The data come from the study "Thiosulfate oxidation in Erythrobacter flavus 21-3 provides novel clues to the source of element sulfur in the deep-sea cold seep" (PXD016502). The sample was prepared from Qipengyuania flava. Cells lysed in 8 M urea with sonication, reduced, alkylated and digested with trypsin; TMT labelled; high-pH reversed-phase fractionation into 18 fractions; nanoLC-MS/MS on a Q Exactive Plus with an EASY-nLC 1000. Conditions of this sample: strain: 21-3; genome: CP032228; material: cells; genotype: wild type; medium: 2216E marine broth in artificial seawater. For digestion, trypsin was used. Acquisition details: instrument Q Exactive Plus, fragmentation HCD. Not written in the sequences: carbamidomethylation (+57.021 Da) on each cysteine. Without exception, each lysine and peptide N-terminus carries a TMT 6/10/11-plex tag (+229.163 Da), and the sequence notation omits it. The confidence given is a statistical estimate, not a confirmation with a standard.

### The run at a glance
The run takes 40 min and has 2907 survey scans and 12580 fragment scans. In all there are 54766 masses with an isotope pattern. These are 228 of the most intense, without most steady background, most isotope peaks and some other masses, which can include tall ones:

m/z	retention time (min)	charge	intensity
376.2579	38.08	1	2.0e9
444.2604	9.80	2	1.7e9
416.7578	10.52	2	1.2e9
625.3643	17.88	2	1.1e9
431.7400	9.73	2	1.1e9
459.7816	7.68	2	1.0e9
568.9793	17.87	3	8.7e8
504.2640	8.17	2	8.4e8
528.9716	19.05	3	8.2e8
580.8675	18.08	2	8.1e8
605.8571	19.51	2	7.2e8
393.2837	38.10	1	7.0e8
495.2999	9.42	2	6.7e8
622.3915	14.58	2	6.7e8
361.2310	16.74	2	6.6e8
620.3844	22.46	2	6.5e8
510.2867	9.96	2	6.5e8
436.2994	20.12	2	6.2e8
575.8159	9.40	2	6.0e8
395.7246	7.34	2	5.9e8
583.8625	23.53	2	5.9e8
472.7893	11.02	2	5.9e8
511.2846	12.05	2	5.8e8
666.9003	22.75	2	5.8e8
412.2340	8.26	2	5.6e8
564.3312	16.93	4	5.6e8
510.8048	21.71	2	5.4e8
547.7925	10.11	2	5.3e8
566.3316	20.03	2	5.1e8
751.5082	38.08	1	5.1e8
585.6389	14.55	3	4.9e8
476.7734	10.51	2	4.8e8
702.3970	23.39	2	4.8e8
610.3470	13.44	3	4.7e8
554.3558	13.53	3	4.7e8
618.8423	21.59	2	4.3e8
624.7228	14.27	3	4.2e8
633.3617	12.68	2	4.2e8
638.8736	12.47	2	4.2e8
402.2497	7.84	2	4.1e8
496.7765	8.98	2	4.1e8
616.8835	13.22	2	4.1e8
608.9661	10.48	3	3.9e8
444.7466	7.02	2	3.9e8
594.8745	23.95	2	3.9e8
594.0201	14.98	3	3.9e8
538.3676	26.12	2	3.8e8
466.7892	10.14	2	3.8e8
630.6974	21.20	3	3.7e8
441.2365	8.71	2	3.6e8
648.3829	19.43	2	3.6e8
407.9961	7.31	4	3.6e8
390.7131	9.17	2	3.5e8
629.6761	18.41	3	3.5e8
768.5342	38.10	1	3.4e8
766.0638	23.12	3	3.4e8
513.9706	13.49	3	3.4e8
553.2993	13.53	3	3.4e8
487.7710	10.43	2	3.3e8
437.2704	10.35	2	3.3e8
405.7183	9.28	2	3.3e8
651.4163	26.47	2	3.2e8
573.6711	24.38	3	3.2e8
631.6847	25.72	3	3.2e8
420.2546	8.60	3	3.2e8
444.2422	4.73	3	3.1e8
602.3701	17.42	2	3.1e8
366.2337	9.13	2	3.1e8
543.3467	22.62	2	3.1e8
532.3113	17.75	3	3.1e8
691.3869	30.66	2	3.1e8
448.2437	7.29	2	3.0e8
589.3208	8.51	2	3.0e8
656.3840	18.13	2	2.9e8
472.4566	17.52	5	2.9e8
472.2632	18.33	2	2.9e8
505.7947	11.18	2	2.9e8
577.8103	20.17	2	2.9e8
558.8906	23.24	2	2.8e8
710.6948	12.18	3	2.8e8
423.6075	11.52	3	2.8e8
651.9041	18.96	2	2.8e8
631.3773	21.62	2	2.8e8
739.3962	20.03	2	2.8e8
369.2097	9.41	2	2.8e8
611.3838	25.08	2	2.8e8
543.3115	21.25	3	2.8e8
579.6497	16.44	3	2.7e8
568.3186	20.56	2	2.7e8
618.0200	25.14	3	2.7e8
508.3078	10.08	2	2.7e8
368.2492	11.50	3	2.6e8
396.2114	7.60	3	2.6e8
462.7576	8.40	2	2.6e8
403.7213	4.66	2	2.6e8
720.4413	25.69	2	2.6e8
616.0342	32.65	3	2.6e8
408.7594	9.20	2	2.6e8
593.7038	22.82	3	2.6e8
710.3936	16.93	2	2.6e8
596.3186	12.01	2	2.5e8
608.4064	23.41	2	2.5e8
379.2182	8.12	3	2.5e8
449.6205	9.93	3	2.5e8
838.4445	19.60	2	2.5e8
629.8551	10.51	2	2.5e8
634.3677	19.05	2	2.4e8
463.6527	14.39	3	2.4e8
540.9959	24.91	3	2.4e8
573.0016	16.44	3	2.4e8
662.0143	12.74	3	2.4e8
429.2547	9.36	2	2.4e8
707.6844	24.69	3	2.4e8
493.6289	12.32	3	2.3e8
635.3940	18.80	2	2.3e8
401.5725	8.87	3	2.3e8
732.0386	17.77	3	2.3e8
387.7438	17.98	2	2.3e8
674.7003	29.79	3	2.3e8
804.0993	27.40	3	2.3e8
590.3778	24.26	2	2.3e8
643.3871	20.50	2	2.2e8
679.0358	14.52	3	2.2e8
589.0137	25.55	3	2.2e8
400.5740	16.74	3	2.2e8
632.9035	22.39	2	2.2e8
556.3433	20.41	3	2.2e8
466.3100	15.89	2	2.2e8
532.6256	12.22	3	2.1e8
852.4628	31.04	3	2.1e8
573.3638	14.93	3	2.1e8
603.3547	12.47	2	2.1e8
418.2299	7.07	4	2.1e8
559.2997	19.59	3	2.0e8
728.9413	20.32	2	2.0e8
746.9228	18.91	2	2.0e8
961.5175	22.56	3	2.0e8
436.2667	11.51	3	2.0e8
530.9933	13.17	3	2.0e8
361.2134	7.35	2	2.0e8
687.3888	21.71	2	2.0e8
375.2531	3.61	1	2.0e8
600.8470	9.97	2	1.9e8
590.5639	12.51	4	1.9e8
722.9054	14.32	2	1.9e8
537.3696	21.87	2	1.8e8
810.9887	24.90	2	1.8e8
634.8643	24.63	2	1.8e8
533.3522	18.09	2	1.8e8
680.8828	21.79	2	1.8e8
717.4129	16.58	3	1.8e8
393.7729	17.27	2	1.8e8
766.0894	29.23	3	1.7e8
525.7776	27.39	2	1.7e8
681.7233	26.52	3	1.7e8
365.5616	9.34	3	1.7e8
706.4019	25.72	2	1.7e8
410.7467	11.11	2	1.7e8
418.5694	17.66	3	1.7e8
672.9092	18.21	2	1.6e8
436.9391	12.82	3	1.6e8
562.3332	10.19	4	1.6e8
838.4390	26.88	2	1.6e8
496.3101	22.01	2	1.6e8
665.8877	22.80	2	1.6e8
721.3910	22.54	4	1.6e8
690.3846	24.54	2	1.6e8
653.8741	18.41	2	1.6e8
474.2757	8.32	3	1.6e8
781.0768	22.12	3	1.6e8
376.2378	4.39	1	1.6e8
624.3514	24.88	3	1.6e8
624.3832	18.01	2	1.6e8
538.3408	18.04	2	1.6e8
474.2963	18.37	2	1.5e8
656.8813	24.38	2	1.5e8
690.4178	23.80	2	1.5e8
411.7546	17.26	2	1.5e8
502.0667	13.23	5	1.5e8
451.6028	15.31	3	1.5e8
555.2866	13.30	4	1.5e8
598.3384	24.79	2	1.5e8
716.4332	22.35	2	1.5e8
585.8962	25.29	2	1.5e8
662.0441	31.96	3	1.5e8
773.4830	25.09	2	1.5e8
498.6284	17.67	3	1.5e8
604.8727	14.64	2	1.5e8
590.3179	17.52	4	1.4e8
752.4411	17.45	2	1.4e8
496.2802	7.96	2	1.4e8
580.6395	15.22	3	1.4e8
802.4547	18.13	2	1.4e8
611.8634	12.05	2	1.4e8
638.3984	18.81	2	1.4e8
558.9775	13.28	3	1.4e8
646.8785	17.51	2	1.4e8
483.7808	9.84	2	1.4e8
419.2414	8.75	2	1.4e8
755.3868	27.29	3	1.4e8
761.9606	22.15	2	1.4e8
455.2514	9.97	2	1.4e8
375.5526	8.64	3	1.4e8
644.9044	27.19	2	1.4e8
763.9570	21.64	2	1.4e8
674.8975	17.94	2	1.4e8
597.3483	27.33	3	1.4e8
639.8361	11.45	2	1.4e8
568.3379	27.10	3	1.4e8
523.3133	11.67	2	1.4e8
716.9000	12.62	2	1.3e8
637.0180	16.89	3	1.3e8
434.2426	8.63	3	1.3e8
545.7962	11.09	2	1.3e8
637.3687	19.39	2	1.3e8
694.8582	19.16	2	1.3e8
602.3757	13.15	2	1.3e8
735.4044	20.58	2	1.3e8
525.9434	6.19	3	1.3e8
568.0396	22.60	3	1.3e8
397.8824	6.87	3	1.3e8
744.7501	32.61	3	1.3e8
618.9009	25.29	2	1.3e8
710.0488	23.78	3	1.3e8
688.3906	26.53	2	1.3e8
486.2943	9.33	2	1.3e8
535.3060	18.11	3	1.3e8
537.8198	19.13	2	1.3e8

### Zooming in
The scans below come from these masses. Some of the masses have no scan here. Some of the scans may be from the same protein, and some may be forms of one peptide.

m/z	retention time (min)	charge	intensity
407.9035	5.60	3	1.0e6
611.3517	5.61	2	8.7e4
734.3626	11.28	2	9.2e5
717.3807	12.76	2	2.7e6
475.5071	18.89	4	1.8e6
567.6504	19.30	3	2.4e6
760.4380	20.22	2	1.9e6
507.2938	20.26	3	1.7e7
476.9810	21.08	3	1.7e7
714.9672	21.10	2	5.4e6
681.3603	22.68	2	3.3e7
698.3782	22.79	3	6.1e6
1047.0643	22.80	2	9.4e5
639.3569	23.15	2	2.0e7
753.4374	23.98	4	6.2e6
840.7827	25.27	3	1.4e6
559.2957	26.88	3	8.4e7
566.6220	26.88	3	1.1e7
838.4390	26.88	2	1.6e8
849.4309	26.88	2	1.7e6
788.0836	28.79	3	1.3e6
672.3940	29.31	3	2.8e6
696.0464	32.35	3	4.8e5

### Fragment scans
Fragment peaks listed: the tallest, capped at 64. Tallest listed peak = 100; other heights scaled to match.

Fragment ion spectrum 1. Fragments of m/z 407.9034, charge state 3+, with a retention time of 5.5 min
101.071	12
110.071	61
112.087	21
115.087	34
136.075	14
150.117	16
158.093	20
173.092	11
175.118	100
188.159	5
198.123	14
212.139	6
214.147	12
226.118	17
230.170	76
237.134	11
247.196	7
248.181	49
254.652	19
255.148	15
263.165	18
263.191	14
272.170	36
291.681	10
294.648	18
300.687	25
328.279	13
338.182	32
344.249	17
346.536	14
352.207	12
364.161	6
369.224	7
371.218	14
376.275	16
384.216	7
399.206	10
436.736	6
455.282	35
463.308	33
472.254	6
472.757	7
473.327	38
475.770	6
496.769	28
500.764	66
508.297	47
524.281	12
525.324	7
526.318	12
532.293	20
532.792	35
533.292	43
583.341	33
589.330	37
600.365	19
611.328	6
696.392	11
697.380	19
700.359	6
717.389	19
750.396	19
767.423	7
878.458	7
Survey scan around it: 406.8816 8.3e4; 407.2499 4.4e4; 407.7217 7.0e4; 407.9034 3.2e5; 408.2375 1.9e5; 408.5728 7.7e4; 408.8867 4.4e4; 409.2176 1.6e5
First choice: PQAGNPRPR, 98%
Protein: Dihydroorotate dehydrogenase (quinone) (pyrD, A0A5P6N8M8, Qipengyuania flava)
Fragment ions:
101.071 imm. Q
112.087 imm. R-NH3
158.093 y1-NH3
175.118 y1
230.170 tag ion
254.652 y4-NH3²⁺
255.148 y2-NH3
263.165 y4²⁺
272.170 y2
384.216 y7²⁺
455.282 b2
475.770 b7²⁺
508.297 y4-NH3
525.324 y4
526.318 b3
583.341 b4
696.392 y6
697.380 b5
750.396 y7-NH3
767.423 y7
878.458 y8-NH3

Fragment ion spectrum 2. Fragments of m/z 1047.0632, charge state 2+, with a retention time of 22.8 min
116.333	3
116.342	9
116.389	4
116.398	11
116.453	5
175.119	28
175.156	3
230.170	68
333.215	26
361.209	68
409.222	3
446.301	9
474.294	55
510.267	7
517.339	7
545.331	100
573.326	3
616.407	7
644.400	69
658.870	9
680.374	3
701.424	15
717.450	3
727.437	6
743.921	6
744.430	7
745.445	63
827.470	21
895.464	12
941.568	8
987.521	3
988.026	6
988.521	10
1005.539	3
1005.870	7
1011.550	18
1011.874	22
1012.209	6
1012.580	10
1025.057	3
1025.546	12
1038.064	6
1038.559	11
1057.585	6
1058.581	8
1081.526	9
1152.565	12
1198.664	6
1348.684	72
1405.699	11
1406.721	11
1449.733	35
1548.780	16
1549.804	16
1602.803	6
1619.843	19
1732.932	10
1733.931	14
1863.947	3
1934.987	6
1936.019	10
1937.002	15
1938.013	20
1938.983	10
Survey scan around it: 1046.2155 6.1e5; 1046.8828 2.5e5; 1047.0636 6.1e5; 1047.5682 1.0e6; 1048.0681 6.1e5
First choice: MLAVTPVAGESQAVTYAR, 99%
Protein: Class A beta-lactamase-related serine hydrolase (D0Y83_11760, A0A5P6NCW6, Qipengyuania flava)
Fragment ions:
175.119 y1
230.170 tag ion
333.215 a1
361.209 b1
409.222 y3
446.301 a2
474.294 b2
510.267 y4
517.339 a3
545.331 b3
616.407 a4
644.400 b4
680.374 y6
717.450 a5
727.437 b5-H2O
745.445 b5
895.464 y8
941.568 b7
1038.064 precursor-H2O²⁺
1038.559 precursor-NH3²⁺
1081.526 y10
1152.565 y11
1198.664 b10
1348.684 y13
1449.733 y14
1602.803 y16-NH3
1619.843 y16
1732.932 y17
1733.931 y17+i

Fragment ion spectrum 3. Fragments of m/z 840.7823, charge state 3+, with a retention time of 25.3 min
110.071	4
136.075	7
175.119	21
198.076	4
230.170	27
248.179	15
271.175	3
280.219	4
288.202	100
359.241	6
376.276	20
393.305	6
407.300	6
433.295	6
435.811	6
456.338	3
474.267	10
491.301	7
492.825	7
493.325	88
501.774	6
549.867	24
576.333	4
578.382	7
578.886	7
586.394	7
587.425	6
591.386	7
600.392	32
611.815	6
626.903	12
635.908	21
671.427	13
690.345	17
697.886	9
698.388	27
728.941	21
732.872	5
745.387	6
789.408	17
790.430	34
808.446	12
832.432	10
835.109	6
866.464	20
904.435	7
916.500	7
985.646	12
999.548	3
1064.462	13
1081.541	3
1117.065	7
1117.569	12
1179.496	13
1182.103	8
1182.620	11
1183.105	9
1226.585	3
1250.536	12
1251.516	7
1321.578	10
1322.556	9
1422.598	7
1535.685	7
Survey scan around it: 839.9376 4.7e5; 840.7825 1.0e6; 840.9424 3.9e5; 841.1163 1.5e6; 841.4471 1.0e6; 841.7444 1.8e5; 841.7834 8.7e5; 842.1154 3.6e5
First choice: KLLGDLTAADCDVSEADIR, 99%
Protein: DUF1476 domain-containing protein (D0Y83_14435, A0A222ESQ8, Qipengyuania flava)
Fragment ions:
175.119 y1
230.170 tag ion
271.175 y2-NH3
288.202 y2
407.300 b3²⁺
435.811 b4²⁺
474.267 y4
493.325 b5²⁺
549.867 b6²⁺
587.425 b1
591.386 b7-H2O²⁺
600.392 b7²⁺
626.903 b8-H2O²⁺
635.908 b8²⁺
671.427 b9²⁺
690.345 y6
728.941 b10²⁺
789.408 y7
835.109 precursor-NH3³⁺
866.464 b12²⁺
904.435 y8
985.646 b5
1064.462 y9
1117.065 b17²⁺
1117.569 b17²⁺+i
1179.496 y10
1250.536 y11
1321.578 y12
1422.598 y13
1535.685 y14

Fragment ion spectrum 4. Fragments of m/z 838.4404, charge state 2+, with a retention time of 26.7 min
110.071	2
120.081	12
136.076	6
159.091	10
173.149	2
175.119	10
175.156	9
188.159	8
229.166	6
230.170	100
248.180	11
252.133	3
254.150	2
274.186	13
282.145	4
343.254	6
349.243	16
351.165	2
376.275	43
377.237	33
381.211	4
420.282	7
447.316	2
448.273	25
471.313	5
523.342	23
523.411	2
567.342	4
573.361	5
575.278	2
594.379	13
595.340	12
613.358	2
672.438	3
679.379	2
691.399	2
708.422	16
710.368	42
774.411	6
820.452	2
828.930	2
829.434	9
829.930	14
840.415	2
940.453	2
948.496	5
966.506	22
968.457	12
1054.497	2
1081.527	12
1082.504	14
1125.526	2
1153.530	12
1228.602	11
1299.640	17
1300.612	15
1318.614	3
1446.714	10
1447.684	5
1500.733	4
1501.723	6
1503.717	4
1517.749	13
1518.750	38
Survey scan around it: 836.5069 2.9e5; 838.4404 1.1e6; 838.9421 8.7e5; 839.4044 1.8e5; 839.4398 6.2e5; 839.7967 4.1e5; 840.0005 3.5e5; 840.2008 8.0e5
First choice: FAFDEENAFK, 99%
Protein: DUF1476 domain-containing protein (D0Y83_14435, A0A222ESQ8, Qipengyuania flava)
Fragment ions:
120.081 imm. F
230.170 tag ion
349.243 a1
376.275 y1
377.237 b1
420.282 a2
448.273 b2
523.342 y2
567.342 a3
594.379 y3
595.340 b3
691.399 y4-NH3
708.422 y4
710.368 b4
829.434 precursor-H2O²⁺
829.930 precursor-NH3²⁺
940.453 a6
948.496 y6-H2O
966.506 y6
968.457 b6
1054.497 a7
1081.527 y7
1082.504 b7
1153.530 b8
1228.602 y8
1299.640 y9
1300.612 b9

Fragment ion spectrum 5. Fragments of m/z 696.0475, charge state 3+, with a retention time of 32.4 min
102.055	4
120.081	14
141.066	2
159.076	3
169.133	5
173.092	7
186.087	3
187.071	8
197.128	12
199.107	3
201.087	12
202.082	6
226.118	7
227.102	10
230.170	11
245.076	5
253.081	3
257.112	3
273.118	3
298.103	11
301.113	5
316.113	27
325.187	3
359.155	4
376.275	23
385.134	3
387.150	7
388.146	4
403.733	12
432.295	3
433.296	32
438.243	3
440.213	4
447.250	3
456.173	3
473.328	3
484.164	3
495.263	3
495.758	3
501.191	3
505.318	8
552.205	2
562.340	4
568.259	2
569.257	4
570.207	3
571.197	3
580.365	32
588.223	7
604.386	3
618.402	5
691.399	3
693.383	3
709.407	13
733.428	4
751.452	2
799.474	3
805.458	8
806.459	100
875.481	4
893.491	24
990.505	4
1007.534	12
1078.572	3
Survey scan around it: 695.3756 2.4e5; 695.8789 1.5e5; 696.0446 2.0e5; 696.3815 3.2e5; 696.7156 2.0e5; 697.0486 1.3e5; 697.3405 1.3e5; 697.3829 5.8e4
First choice: no peptide assigned

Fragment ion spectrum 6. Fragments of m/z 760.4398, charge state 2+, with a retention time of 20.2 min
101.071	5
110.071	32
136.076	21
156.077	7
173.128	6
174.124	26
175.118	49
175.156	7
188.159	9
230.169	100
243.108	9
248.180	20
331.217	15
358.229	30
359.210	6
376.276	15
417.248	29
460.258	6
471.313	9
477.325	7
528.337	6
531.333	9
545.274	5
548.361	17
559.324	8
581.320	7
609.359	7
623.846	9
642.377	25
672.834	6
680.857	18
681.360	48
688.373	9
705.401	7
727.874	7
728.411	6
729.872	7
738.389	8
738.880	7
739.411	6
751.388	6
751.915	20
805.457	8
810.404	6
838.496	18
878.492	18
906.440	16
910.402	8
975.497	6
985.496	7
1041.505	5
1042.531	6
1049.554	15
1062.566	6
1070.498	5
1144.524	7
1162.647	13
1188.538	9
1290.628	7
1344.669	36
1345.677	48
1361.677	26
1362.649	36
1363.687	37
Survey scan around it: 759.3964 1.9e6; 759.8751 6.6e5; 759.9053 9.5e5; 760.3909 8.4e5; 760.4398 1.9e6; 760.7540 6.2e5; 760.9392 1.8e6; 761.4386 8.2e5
First choice: QLGNPVWHLAR, 99%
Protein: Lysine--tRNA ligase (lysS, A0A5P6NFH8, Qipengyuania flava)
Fragment ions:
101.071 imm. Q
110.071 imm. H
175.118 y1
230.169 tag ion
358.229 b1
471.313 b2
528.337 b3
581.320 b8²⁺
642.377 b4
751.915 precursor-NH3²⁺
838.496 b6
878.492 y7
1049.554 y9
1162.647 y10

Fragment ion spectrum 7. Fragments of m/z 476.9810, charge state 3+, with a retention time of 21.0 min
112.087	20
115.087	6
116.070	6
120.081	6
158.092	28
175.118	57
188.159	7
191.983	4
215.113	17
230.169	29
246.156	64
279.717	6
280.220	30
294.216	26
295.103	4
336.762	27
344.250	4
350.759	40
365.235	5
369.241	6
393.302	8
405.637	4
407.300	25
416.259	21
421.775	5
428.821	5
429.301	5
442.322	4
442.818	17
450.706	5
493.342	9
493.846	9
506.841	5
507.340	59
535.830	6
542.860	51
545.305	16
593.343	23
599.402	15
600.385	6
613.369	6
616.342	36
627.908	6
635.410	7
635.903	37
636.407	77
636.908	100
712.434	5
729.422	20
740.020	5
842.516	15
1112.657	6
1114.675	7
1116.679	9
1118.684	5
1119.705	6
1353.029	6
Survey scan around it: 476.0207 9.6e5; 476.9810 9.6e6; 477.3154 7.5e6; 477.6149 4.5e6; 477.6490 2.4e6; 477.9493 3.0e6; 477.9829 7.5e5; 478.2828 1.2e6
First choice: KLIAEALGR, 99%
Protein: Lysine--tRNA ligase (lysS, A0A5P6NFH8, Qipengyuania flava)
Fragment ions:
112.087 imm. R-NH3
158.092 y1-NH3
175.118 y1
215.113 y2-NH3
230.169 tag ion
294.216 b1²⁺
350.759 b2²⁺
407.300 b3²⁺
416.259 y4
442.818 b4²⁺
507.340 b5²⁺
542.860 b6²⁺
545.305 y5
599.402 b7²⁺
616.342 y6
627.908 b8²⁺
729.422 y7
842.516 y8

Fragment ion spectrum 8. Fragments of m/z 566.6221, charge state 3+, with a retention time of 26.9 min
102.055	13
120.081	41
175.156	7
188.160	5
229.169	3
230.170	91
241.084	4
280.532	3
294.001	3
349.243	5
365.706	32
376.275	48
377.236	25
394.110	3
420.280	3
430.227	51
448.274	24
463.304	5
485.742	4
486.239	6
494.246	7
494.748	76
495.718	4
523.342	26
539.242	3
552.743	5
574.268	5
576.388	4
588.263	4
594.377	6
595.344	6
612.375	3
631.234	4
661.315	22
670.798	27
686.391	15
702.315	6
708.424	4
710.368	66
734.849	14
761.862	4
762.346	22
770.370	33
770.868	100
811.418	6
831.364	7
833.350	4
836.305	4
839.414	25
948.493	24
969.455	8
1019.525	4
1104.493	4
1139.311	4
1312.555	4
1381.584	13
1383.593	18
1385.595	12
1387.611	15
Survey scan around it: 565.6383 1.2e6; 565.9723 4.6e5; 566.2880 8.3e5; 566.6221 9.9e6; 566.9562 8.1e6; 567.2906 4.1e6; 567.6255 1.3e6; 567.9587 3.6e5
Against scan 4, the neutral mass is about 21.98 Da heavier. The peaks in common include that scan's b1, b2, b3, b4, y1, y2, y3 and y4. Shifted by that mass: that scan's b7 to 1104.493.
First choice: FAFDEENAFK, carrying a sodium ion in place of a proton (+21.982 Da) at an undetermined site, 90%
Protein: DUF1476 domain-containing protein (D0Y83_14435, A0A222ESQ8, Qipengyuania flava)
Fragment ions:
102.055 imm. E
120.081 imm. F
230.170 tag ion
349.243 a1
376.275 y1
377.236 b1
420.280 a2
430.227 y5²⁺
448.274 b2
485.742 y6-H2O²⁺
486.239 y6-NH3²⁺
494.748 y6²⁺
523.342 y2
594.377 y3
595.344 b3
661.315 y9²⁺
708.424 y4
710.368 b4
811.418 a5
839.414 b5
1104.493 b7

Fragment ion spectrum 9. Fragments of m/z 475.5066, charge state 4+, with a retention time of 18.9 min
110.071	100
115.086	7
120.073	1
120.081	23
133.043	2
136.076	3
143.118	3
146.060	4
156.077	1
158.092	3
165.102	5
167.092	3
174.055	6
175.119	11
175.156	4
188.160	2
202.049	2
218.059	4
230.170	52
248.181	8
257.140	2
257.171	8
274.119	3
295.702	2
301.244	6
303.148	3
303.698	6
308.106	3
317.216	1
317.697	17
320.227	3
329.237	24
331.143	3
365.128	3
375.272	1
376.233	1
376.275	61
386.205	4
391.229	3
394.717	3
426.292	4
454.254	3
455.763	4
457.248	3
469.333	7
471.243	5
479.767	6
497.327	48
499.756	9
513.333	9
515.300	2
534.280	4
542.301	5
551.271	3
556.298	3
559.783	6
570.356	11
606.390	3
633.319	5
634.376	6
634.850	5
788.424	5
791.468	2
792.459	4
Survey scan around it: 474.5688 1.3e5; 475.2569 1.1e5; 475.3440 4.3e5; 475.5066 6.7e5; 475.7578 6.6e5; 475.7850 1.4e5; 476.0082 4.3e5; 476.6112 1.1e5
First choice: no peptide assigned

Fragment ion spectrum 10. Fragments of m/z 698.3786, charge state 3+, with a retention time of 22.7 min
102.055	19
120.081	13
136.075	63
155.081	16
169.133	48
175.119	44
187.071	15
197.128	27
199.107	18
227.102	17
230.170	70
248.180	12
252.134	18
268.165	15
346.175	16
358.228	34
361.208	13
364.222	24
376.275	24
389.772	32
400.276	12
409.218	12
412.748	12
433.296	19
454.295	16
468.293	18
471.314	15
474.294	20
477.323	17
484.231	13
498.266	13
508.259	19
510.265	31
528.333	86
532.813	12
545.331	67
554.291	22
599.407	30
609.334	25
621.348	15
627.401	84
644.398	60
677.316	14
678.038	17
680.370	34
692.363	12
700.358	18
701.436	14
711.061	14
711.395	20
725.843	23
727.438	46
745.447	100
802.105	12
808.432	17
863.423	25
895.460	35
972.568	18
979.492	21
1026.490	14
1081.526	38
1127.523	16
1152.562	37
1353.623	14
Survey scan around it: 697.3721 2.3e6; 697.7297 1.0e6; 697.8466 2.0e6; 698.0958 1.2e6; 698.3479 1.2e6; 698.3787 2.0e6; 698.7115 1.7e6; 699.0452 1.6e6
Same neutral mass as scan 2, at another charge and at about the same time. Recurring here: scan 2's b5, y1, y3, y4, y6, y8, y10 and y11.
First choice: MLAVTPVAGESQAVTYAR, 99%
Protein: Class A beta-lactamase-related serine hydrolase (D0Y83_11760, A0A5P6NCW6, Qipengyuania flava)
Fragment ions:
102.055 imm. E
136.075 imm. Y
175.119 y1
230.170 tag ion
268.165 int. PVA
361.208 b1
409.218 y3
474.294 b2
510.265 y4
545.331 b3
609.334 y5
644.398 b4
680.370 y6
727.438 b5-H2O
745.447 b5
808.432 y7
895.460 y8
1081.526 y10
1152.562 y11

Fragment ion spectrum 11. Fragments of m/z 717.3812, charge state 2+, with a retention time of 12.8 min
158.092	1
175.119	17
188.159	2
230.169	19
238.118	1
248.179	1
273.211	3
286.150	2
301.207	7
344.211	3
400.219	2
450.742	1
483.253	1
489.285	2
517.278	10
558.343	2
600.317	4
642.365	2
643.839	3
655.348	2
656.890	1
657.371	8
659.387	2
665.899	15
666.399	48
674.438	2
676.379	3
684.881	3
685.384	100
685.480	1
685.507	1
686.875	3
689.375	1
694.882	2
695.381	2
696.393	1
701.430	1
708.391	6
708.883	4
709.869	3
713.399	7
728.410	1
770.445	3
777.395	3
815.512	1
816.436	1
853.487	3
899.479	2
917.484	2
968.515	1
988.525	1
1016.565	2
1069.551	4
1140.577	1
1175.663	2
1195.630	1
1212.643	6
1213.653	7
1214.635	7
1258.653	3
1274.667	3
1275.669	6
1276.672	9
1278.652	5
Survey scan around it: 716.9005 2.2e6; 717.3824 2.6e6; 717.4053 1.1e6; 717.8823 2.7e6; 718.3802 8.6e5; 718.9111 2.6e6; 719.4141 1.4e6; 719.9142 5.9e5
First choice: ASEM(ox)LPGTVQR, 65%
Protein: Class A beta-lactamase-related serine hydrolase (D0Y83_11760, A0A5P6NCW6, Qipengyuania flava), if the peptide is right
Fragment ions:
158.092 y1-NH3
175.119 y1
230.169 tag ion
273.211 a1
286.150 y2-NH3
301.207 b1
450.742 y8-NH3²⁺
489.285 a3
517.278 b3
600.317 b4-CH4SO
657.371 y6
685.384 precursor-CH4SO²⁺
708.391 precursor-H2O²⁺
708.883 precursor-NH3²⁺
713.399 b5-CH4SO
770.445 y7
777.395 b5
853.487 y8-CH4SO
899.479 y8-H2O
917.484 y8
968.515 b8-CH4SO

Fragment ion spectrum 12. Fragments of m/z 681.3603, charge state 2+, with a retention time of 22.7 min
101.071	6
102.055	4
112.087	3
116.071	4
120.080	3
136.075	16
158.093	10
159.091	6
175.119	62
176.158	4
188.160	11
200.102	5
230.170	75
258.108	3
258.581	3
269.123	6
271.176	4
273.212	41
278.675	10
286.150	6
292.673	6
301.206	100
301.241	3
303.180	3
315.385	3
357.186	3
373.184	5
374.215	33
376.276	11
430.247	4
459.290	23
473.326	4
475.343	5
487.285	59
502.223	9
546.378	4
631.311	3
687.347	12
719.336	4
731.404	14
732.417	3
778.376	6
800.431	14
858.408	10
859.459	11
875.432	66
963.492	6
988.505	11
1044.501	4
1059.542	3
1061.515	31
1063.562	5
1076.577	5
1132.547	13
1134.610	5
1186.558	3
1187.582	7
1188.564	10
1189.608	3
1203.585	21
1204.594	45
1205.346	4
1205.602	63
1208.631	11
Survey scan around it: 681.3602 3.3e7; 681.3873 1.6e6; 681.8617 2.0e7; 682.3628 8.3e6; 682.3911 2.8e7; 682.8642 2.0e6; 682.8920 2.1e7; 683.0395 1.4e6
First choice: AWPFQEAQR, 99%
Protein: Lysine--tRNA ligase (lysS, A0A5P6NFH8, Qipengyuania flava)
Fragment ions:
101.071 imm. Q
102.055 imm. E
112.087 imm. R-NH3
120.080 imm. F
158.093 y1-NH3
159.091 imm. W
175.119 y1
200.102 int. AQ
230.170 tag ion
258.108 int. QE
273.212 a1
286.150 y2-NH3
301.206 b1
303.180 y2
357.186 y3-NH3
373.184 int. PFQ
374.215 y3
459.290 a2
487.285 b2
631.311 y5
731.404 b4
778.376 y6
858.408 y7-NH3
859.459 b5
875.432 y7
988.505 b6
1044.501 y8-NH3
1059.542 b7
1061.515 y8

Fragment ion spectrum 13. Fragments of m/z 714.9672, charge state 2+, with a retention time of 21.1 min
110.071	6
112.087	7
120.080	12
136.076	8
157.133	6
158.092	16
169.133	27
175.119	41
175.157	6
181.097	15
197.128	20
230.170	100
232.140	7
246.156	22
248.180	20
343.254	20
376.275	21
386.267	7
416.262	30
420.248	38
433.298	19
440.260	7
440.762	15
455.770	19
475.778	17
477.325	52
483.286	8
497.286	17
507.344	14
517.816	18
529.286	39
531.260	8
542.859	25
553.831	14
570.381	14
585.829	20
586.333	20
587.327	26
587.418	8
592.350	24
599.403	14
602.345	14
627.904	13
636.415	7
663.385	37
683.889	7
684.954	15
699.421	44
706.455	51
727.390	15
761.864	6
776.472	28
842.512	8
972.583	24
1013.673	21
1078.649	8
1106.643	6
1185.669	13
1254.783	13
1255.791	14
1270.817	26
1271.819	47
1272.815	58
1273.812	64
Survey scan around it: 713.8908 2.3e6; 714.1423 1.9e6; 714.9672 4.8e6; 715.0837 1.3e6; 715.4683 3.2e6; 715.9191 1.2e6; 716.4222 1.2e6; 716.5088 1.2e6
The same neutral mass as scan 7, at another charge and at about the same time. Recurring here: scan 7's b5²⁺, b6²⁺, b7²⁺, b8²⁺, y1, y4 and y8.
First choice: KLIAEALGR, 95%
Protein: Lysine--tRNA ligase (lysS, A0A5P6NFH8, Qipengyuania flava)
Fragment ions:
112.087 imm. R-NH3
158.092 y1-NH3
175.119 y1
230.170 tag ion
232.140 y2
416.262 y4
507.344 b5²⁺
542.859 b6²⁺
587.418 b1
599.403 b7²⁺
627.904 b8²⁺
706.455 precursor-NH3²⁺
842.512 y8
1013.673 b5

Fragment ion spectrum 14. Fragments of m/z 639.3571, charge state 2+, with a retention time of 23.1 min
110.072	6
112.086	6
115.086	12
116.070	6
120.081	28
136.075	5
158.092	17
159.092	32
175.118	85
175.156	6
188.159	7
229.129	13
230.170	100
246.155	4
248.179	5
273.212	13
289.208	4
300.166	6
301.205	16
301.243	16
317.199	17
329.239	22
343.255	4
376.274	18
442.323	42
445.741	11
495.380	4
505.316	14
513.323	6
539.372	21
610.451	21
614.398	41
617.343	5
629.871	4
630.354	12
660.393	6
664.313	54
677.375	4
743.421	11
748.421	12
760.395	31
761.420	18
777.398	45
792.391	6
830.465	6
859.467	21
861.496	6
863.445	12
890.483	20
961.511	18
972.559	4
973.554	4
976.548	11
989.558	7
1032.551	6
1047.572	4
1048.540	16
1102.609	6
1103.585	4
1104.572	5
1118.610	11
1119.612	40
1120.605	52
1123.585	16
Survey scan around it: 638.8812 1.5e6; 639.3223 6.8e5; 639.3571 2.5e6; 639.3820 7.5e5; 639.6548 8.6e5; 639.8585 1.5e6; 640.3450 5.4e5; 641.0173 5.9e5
First choice: SMTDLIAAAR, 99%
Protein: Lysine--tRNA ligase (lysS, A0A5P6NFH8, Qipengyuania flava)
Fragment ions:
112.086 imm. R-NH3
158.092 y1-NH3
175.118 y1
229.129 y2-NH3
230.170 tag ion
246.155 y2
289.208 a1
300.166 y3-NH3
317.199 b1
614.398 y6
630.354 precursor-H2O²⁺
664.313 b4
777.398 b5
830.465 y8
890.483 b6
961.511 b7
1032.551 b8
1103.585 b9

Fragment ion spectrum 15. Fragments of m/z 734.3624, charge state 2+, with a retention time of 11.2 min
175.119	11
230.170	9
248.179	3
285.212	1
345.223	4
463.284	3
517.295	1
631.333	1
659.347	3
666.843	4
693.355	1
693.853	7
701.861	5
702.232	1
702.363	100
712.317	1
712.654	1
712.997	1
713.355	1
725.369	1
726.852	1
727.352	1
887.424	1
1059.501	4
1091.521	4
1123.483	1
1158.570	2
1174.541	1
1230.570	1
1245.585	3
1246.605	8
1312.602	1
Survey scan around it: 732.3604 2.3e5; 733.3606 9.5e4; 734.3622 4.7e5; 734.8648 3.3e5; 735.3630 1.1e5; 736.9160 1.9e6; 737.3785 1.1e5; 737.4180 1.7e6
First choice: M(ox)GFNNGGAEVAR, 85%
Protein: Dihydroorotate dehydrogenase (quinone) (pyrD, A0A5P6N8M8, Qipengyuania flava)
Fragment ions:
175.119 y1
230.170 tag ion
345.223 y3
517.295 b3-CH4SO
659.347 y7
702.363 precursor-CH4SO²⁺
887.424 y9
1059.501 b9-CH4SO
1091.521 y11
1158.570 b10-CH4SO

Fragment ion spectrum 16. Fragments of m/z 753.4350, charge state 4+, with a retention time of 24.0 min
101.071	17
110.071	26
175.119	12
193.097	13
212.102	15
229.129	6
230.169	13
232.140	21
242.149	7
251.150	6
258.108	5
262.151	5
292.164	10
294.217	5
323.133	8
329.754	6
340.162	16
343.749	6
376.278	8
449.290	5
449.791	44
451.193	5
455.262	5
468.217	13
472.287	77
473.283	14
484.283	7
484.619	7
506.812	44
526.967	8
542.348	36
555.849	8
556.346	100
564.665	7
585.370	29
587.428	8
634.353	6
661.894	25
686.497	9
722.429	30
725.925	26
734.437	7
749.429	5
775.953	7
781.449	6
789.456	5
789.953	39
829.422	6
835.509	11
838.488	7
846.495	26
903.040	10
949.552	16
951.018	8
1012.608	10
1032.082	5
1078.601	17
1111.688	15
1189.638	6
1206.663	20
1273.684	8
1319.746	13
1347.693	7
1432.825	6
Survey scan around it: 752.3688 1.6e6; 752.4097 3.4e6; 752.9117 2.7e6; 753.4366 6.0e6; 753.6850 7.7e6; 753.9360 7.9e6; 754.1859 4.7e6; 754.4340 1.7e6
First choice: KVPDNVPNQQLLQENLHLPLSR, 99%
Protein: Lysine--tRNA ligase (lysS, A0A5P6NFH8, Qipengyuania flava)
Fragment ions:
101.071 imm. Q
110.071 imm. H
175.119 y1
212.102 int. PN
230.169 tag ion
242.149 int. QL
251.150 int. LH
258.108 int. QE
262.151 y2
294.217 b1²⁺
340.162 int. PNQ
343.749 b2²⁺
449.791 b4²⁺
455.262 y4-NH3
468.217 int. PNQQ
472.287 y4
506.812 b5²⁺
556.346 b6²⁺
585.370 y5
587.428 b1
661.894 b8²⁺
686.497 b2
722.429 y6
725.925 b9²⁺
789.953 b10²⁺
835.509 y7
846.495 b11²⁺
903.040 b12²⁺
949.552 y8
1012.608 b5
1078.601 y9
1111.688 b6
1189.638 y10-NH3
1206.663 y10
1319.746 y11
1432.825 y12

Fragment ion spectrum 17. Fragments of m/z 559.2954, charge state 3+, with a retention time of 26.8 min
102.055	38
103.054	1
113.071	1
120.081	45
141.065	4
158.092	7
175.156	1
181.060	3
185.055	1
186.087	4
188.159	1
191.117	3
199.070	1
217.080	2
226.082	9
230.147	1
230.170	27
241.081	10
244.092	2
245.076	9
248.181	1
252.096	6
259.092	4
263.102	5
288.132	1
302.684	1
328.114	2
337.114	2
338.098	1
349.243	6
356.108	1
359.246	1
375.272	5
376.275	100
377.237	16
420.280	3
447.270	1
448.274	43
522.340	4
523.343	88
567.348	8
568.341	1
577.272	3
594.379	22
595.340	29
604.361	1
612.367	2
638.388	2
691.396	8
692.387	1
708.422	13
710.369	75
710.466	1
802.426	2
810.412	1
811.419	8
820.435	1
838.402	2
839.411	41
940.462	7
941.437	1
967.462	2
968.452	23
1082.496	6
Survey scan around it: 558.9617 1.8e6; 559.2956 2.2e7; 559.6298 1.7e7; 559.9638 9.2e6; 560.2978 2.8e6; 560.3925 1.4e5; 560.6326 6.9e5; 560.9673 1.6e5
The same neutral mass as scan 4, at another charge and at about the same time. Shared peaks include that scan's b3, b4, b6, b7, y1, y2, y3 and y4.
First choice: FAFDEENAFK, 99%
Protein: DUF1476 domain-containing protein (D0Y83_14435, A0A222ESQ8, Qipengyuania flava)
Fragment ions:
102.055 imm. E
120.081 imm. F
158.092 int. NA-CO
186.087 int. NA
217.080 int. DE-CO
226.082 int. EN-H2O
230.170 tag ion
241.081 int. EE-H2O
244.092 int. EN
245.076 int. DE
259.092 int. EE
263.102 int. FD
349.243 a1
359.246 y1-NH3
376.275 y1
377.237 b1
420.280 a2
448.274 b2
523.343 y2
567.348 a3
594.379 y3
595.340 b3
691.396 y4-NH3
708.422 y4
710.369 b4
811.419 a5
820.435 y5-NH3
839.411 b5
940.462 a6
968.452 b6
1082.496 b7

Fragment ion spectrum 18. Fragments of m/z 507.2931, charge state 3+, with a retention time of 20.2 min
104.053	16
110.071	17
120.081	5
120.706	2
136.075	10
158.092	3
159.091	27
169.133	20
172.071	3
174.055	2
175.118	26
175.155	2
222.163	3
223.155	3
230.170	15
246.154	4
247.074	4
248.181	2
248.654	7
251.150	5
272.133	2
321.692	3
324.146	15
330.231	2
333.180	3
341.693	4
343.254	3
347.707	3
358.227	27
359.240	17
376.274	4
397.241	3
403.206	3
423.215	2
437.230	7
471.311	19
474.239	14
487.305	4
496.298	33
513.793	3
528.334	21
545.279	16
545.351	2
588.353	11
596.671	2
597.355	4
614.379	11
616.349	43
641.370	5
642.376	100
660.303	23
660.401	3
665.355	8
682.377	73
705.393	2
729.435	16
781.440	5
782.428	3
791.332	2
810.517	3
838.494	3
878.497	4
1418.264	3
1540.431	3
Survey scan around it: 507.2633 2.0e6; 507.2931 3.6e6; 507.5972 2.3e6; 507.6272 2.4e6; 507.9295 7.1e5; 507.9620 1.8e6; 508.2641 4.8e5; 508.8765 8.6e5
The same neutral mass as scan 6, at another charge and at about the same time. Shared peaks include that scan's b1, b2, b3, b4, b6, y1 and y7.
First choice: QLGNPVWHLAR, 99%
Protein: Lysine--tRNA ligase (lysS, A0A5P6NFH8, Qipengyuania flava)
Fragment ions:
110.071 imm. H
158.092 y1-NH3
159.091 imm. W
172.071 int. GN
175.118 y1
223.155 int. HL-CO
230.170 tag ion
246.154 y2
248.654 y4²⁺
251.150 int. HL
324.146 int. WH
330.231 a1
333.180 y5-NH3²⁺
341.693 y5²⁺
358.227 b1
359.240 y3
423.215 int. VWH
437.230 int. WHL
471.311 b2
496.298 y4
528.334 b3
614.379 a4
642.376 b4
665.355 y5-NH3
682.377 y5
781.440 y6
838.494 b6
878.497 y7
Probable co-eluting peptide: LSGELMDAANNR/3 at m/z 507.26, with y3 403.206, y4 474.239, b3 487.305, y5 545.279, b4 616.349, y6 660.303, b5 729.435

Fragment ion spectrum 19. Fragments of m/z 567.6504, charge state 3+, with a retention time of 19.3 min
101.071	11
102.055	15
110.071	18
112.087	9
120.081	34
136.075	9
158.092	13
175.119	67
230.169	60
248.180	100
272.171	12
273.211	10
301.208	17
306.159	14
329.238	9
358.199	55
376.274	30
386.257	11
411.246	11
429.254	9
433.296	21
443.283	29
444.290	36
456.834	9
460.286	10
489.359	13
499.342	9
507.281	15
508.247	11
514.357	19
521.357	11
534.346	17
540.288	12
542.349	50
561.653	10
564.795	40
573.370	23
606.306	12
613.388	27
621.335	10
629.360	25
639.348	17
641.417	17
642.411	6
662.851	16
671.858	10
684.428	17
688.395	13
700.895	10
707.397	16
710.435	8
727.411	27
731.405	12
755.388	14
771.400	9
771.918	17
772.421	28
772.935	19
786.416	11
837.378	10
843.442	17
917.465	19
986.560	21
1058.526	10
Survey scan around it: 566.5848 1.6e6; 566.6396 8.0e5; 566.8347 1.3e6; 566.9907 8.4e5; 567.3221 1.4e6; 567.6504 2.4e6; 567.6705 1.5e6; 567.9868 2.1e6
First choice: VRDDGLQDLTIAR, 90%
Protein: histidine kinase (EKJ_24970, A0A3T1CL38, Qipengyuania flava)
Fragment ions:
101.071 imm. Q
112.087 imm. R-NH3
158.092 y1-NH3
175.119 y1
230.169 tag ion
329.238 b1
358.199 b4²⁺
460.286 y4
507.281 b7²⁺
561.653 precursor-H2O³⁺
564.795 b8²⁺
573.370 y5
621.335 b9²⁺
662.851 b10-H2O²⁺
671.858 b10²⁺
688.395 y6
755.388 b5-NH3
986.560 y9

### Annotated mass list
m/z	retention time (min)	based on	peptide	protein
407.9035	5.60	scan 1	PQAGNPRPR	pyrD
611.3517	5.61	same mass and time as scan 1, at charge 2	PQAGNPRPR	pyrD
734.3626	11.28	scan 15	M(ox)GFNNGGAEVAR	pyrD
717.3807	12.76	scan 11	ASEM(ox)LPGTVQR (uncertain)	Class A beta-lactamase-related serine hydrolase (A0A5P6NCW6), if the peptide is right
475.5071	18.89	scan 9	unassigned	-
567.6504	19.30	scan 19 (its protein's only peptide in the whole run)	VRDDGLQDLTIAR	histidine kinase (A0A3T1CL38) (rests on one peptide)
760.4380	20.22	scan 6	QLGNPVWHLAR	lysS
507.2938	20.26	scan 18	QLGNPVWHLAR	lysS
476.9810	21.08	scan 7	KLIAEALGR	lysS
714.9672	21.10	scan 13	KLIAEALGR	lysS
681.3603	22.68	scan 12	AWPFQEAQR	lysS
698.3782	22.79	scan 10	MLAVTPVAGESQAVTYAR	Class A beta-lactamase-related serine hydrolase (A0A5P6NCW6)
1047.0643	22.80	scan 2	MLAVTPVAGESQAVTYAR	Class A beta-lactamase-related serine hydrolase (A0A5P6NCW6)
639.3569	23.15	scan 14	SMTDLIAAAR	lysS
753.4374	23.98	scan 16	KVPDNVPNQQLLQENLHLPLSR	lysS
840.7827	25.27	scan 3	KLLGDLTAADCDVSEADIR	DUF1476 domain-containing protein (A0A222ESQ8)
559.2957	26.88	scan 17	FAFDEENAFK	DUF1476 domain-containing protein (A0A222ESQ8)
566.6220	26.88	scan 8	FAFDEENAFK, carrying a sodium ion in place of a proton (+21.982 Da) at an undetermined site	DUF1476 domain-containing protein (A0A222ESQ8)
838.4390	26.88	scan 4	FAFDEENAFK	DUF1476 domain-containing protein (A0A222ESQ8)
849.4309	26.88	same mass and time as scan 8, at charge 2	FAFDEENAFK and a sodium ion in place of a proton (+21.982 Da), position not fixed by the fragments	DUF1476 domain-containing protein (A0A222ESQ8)
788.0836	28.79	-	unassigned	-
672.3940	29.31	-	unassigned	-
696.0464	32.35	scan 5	unassigned	-

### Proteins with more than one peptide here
- Scans 1 and 15: 2 peptides of Dihydroorotate dehydrogenase (quinone) (pyrD, A0A5P6N8M8, Qipengyuania flava). These scans cover residues 90-98 and 112-123 of its 346 residues.
- Scans 3, 4, 8 and 17: 2 peptides of DUF1476 domain-containing protein (D0Y83_14435, A0A222ESQ8, Qipengyuania flava). These scans cover residues 15-24 and 71-89 of its 108 residues.
- Scans 6, 7, 12, 13, 14, 16 and 18: 5 peptides of Lysine--tRNA ligase (lysS, A0A5P6NFH8, Qipengyuania flava). These scans cover residues 2-11, 15-23, 96-117, 363-373 and 533-541 of its 542 residues.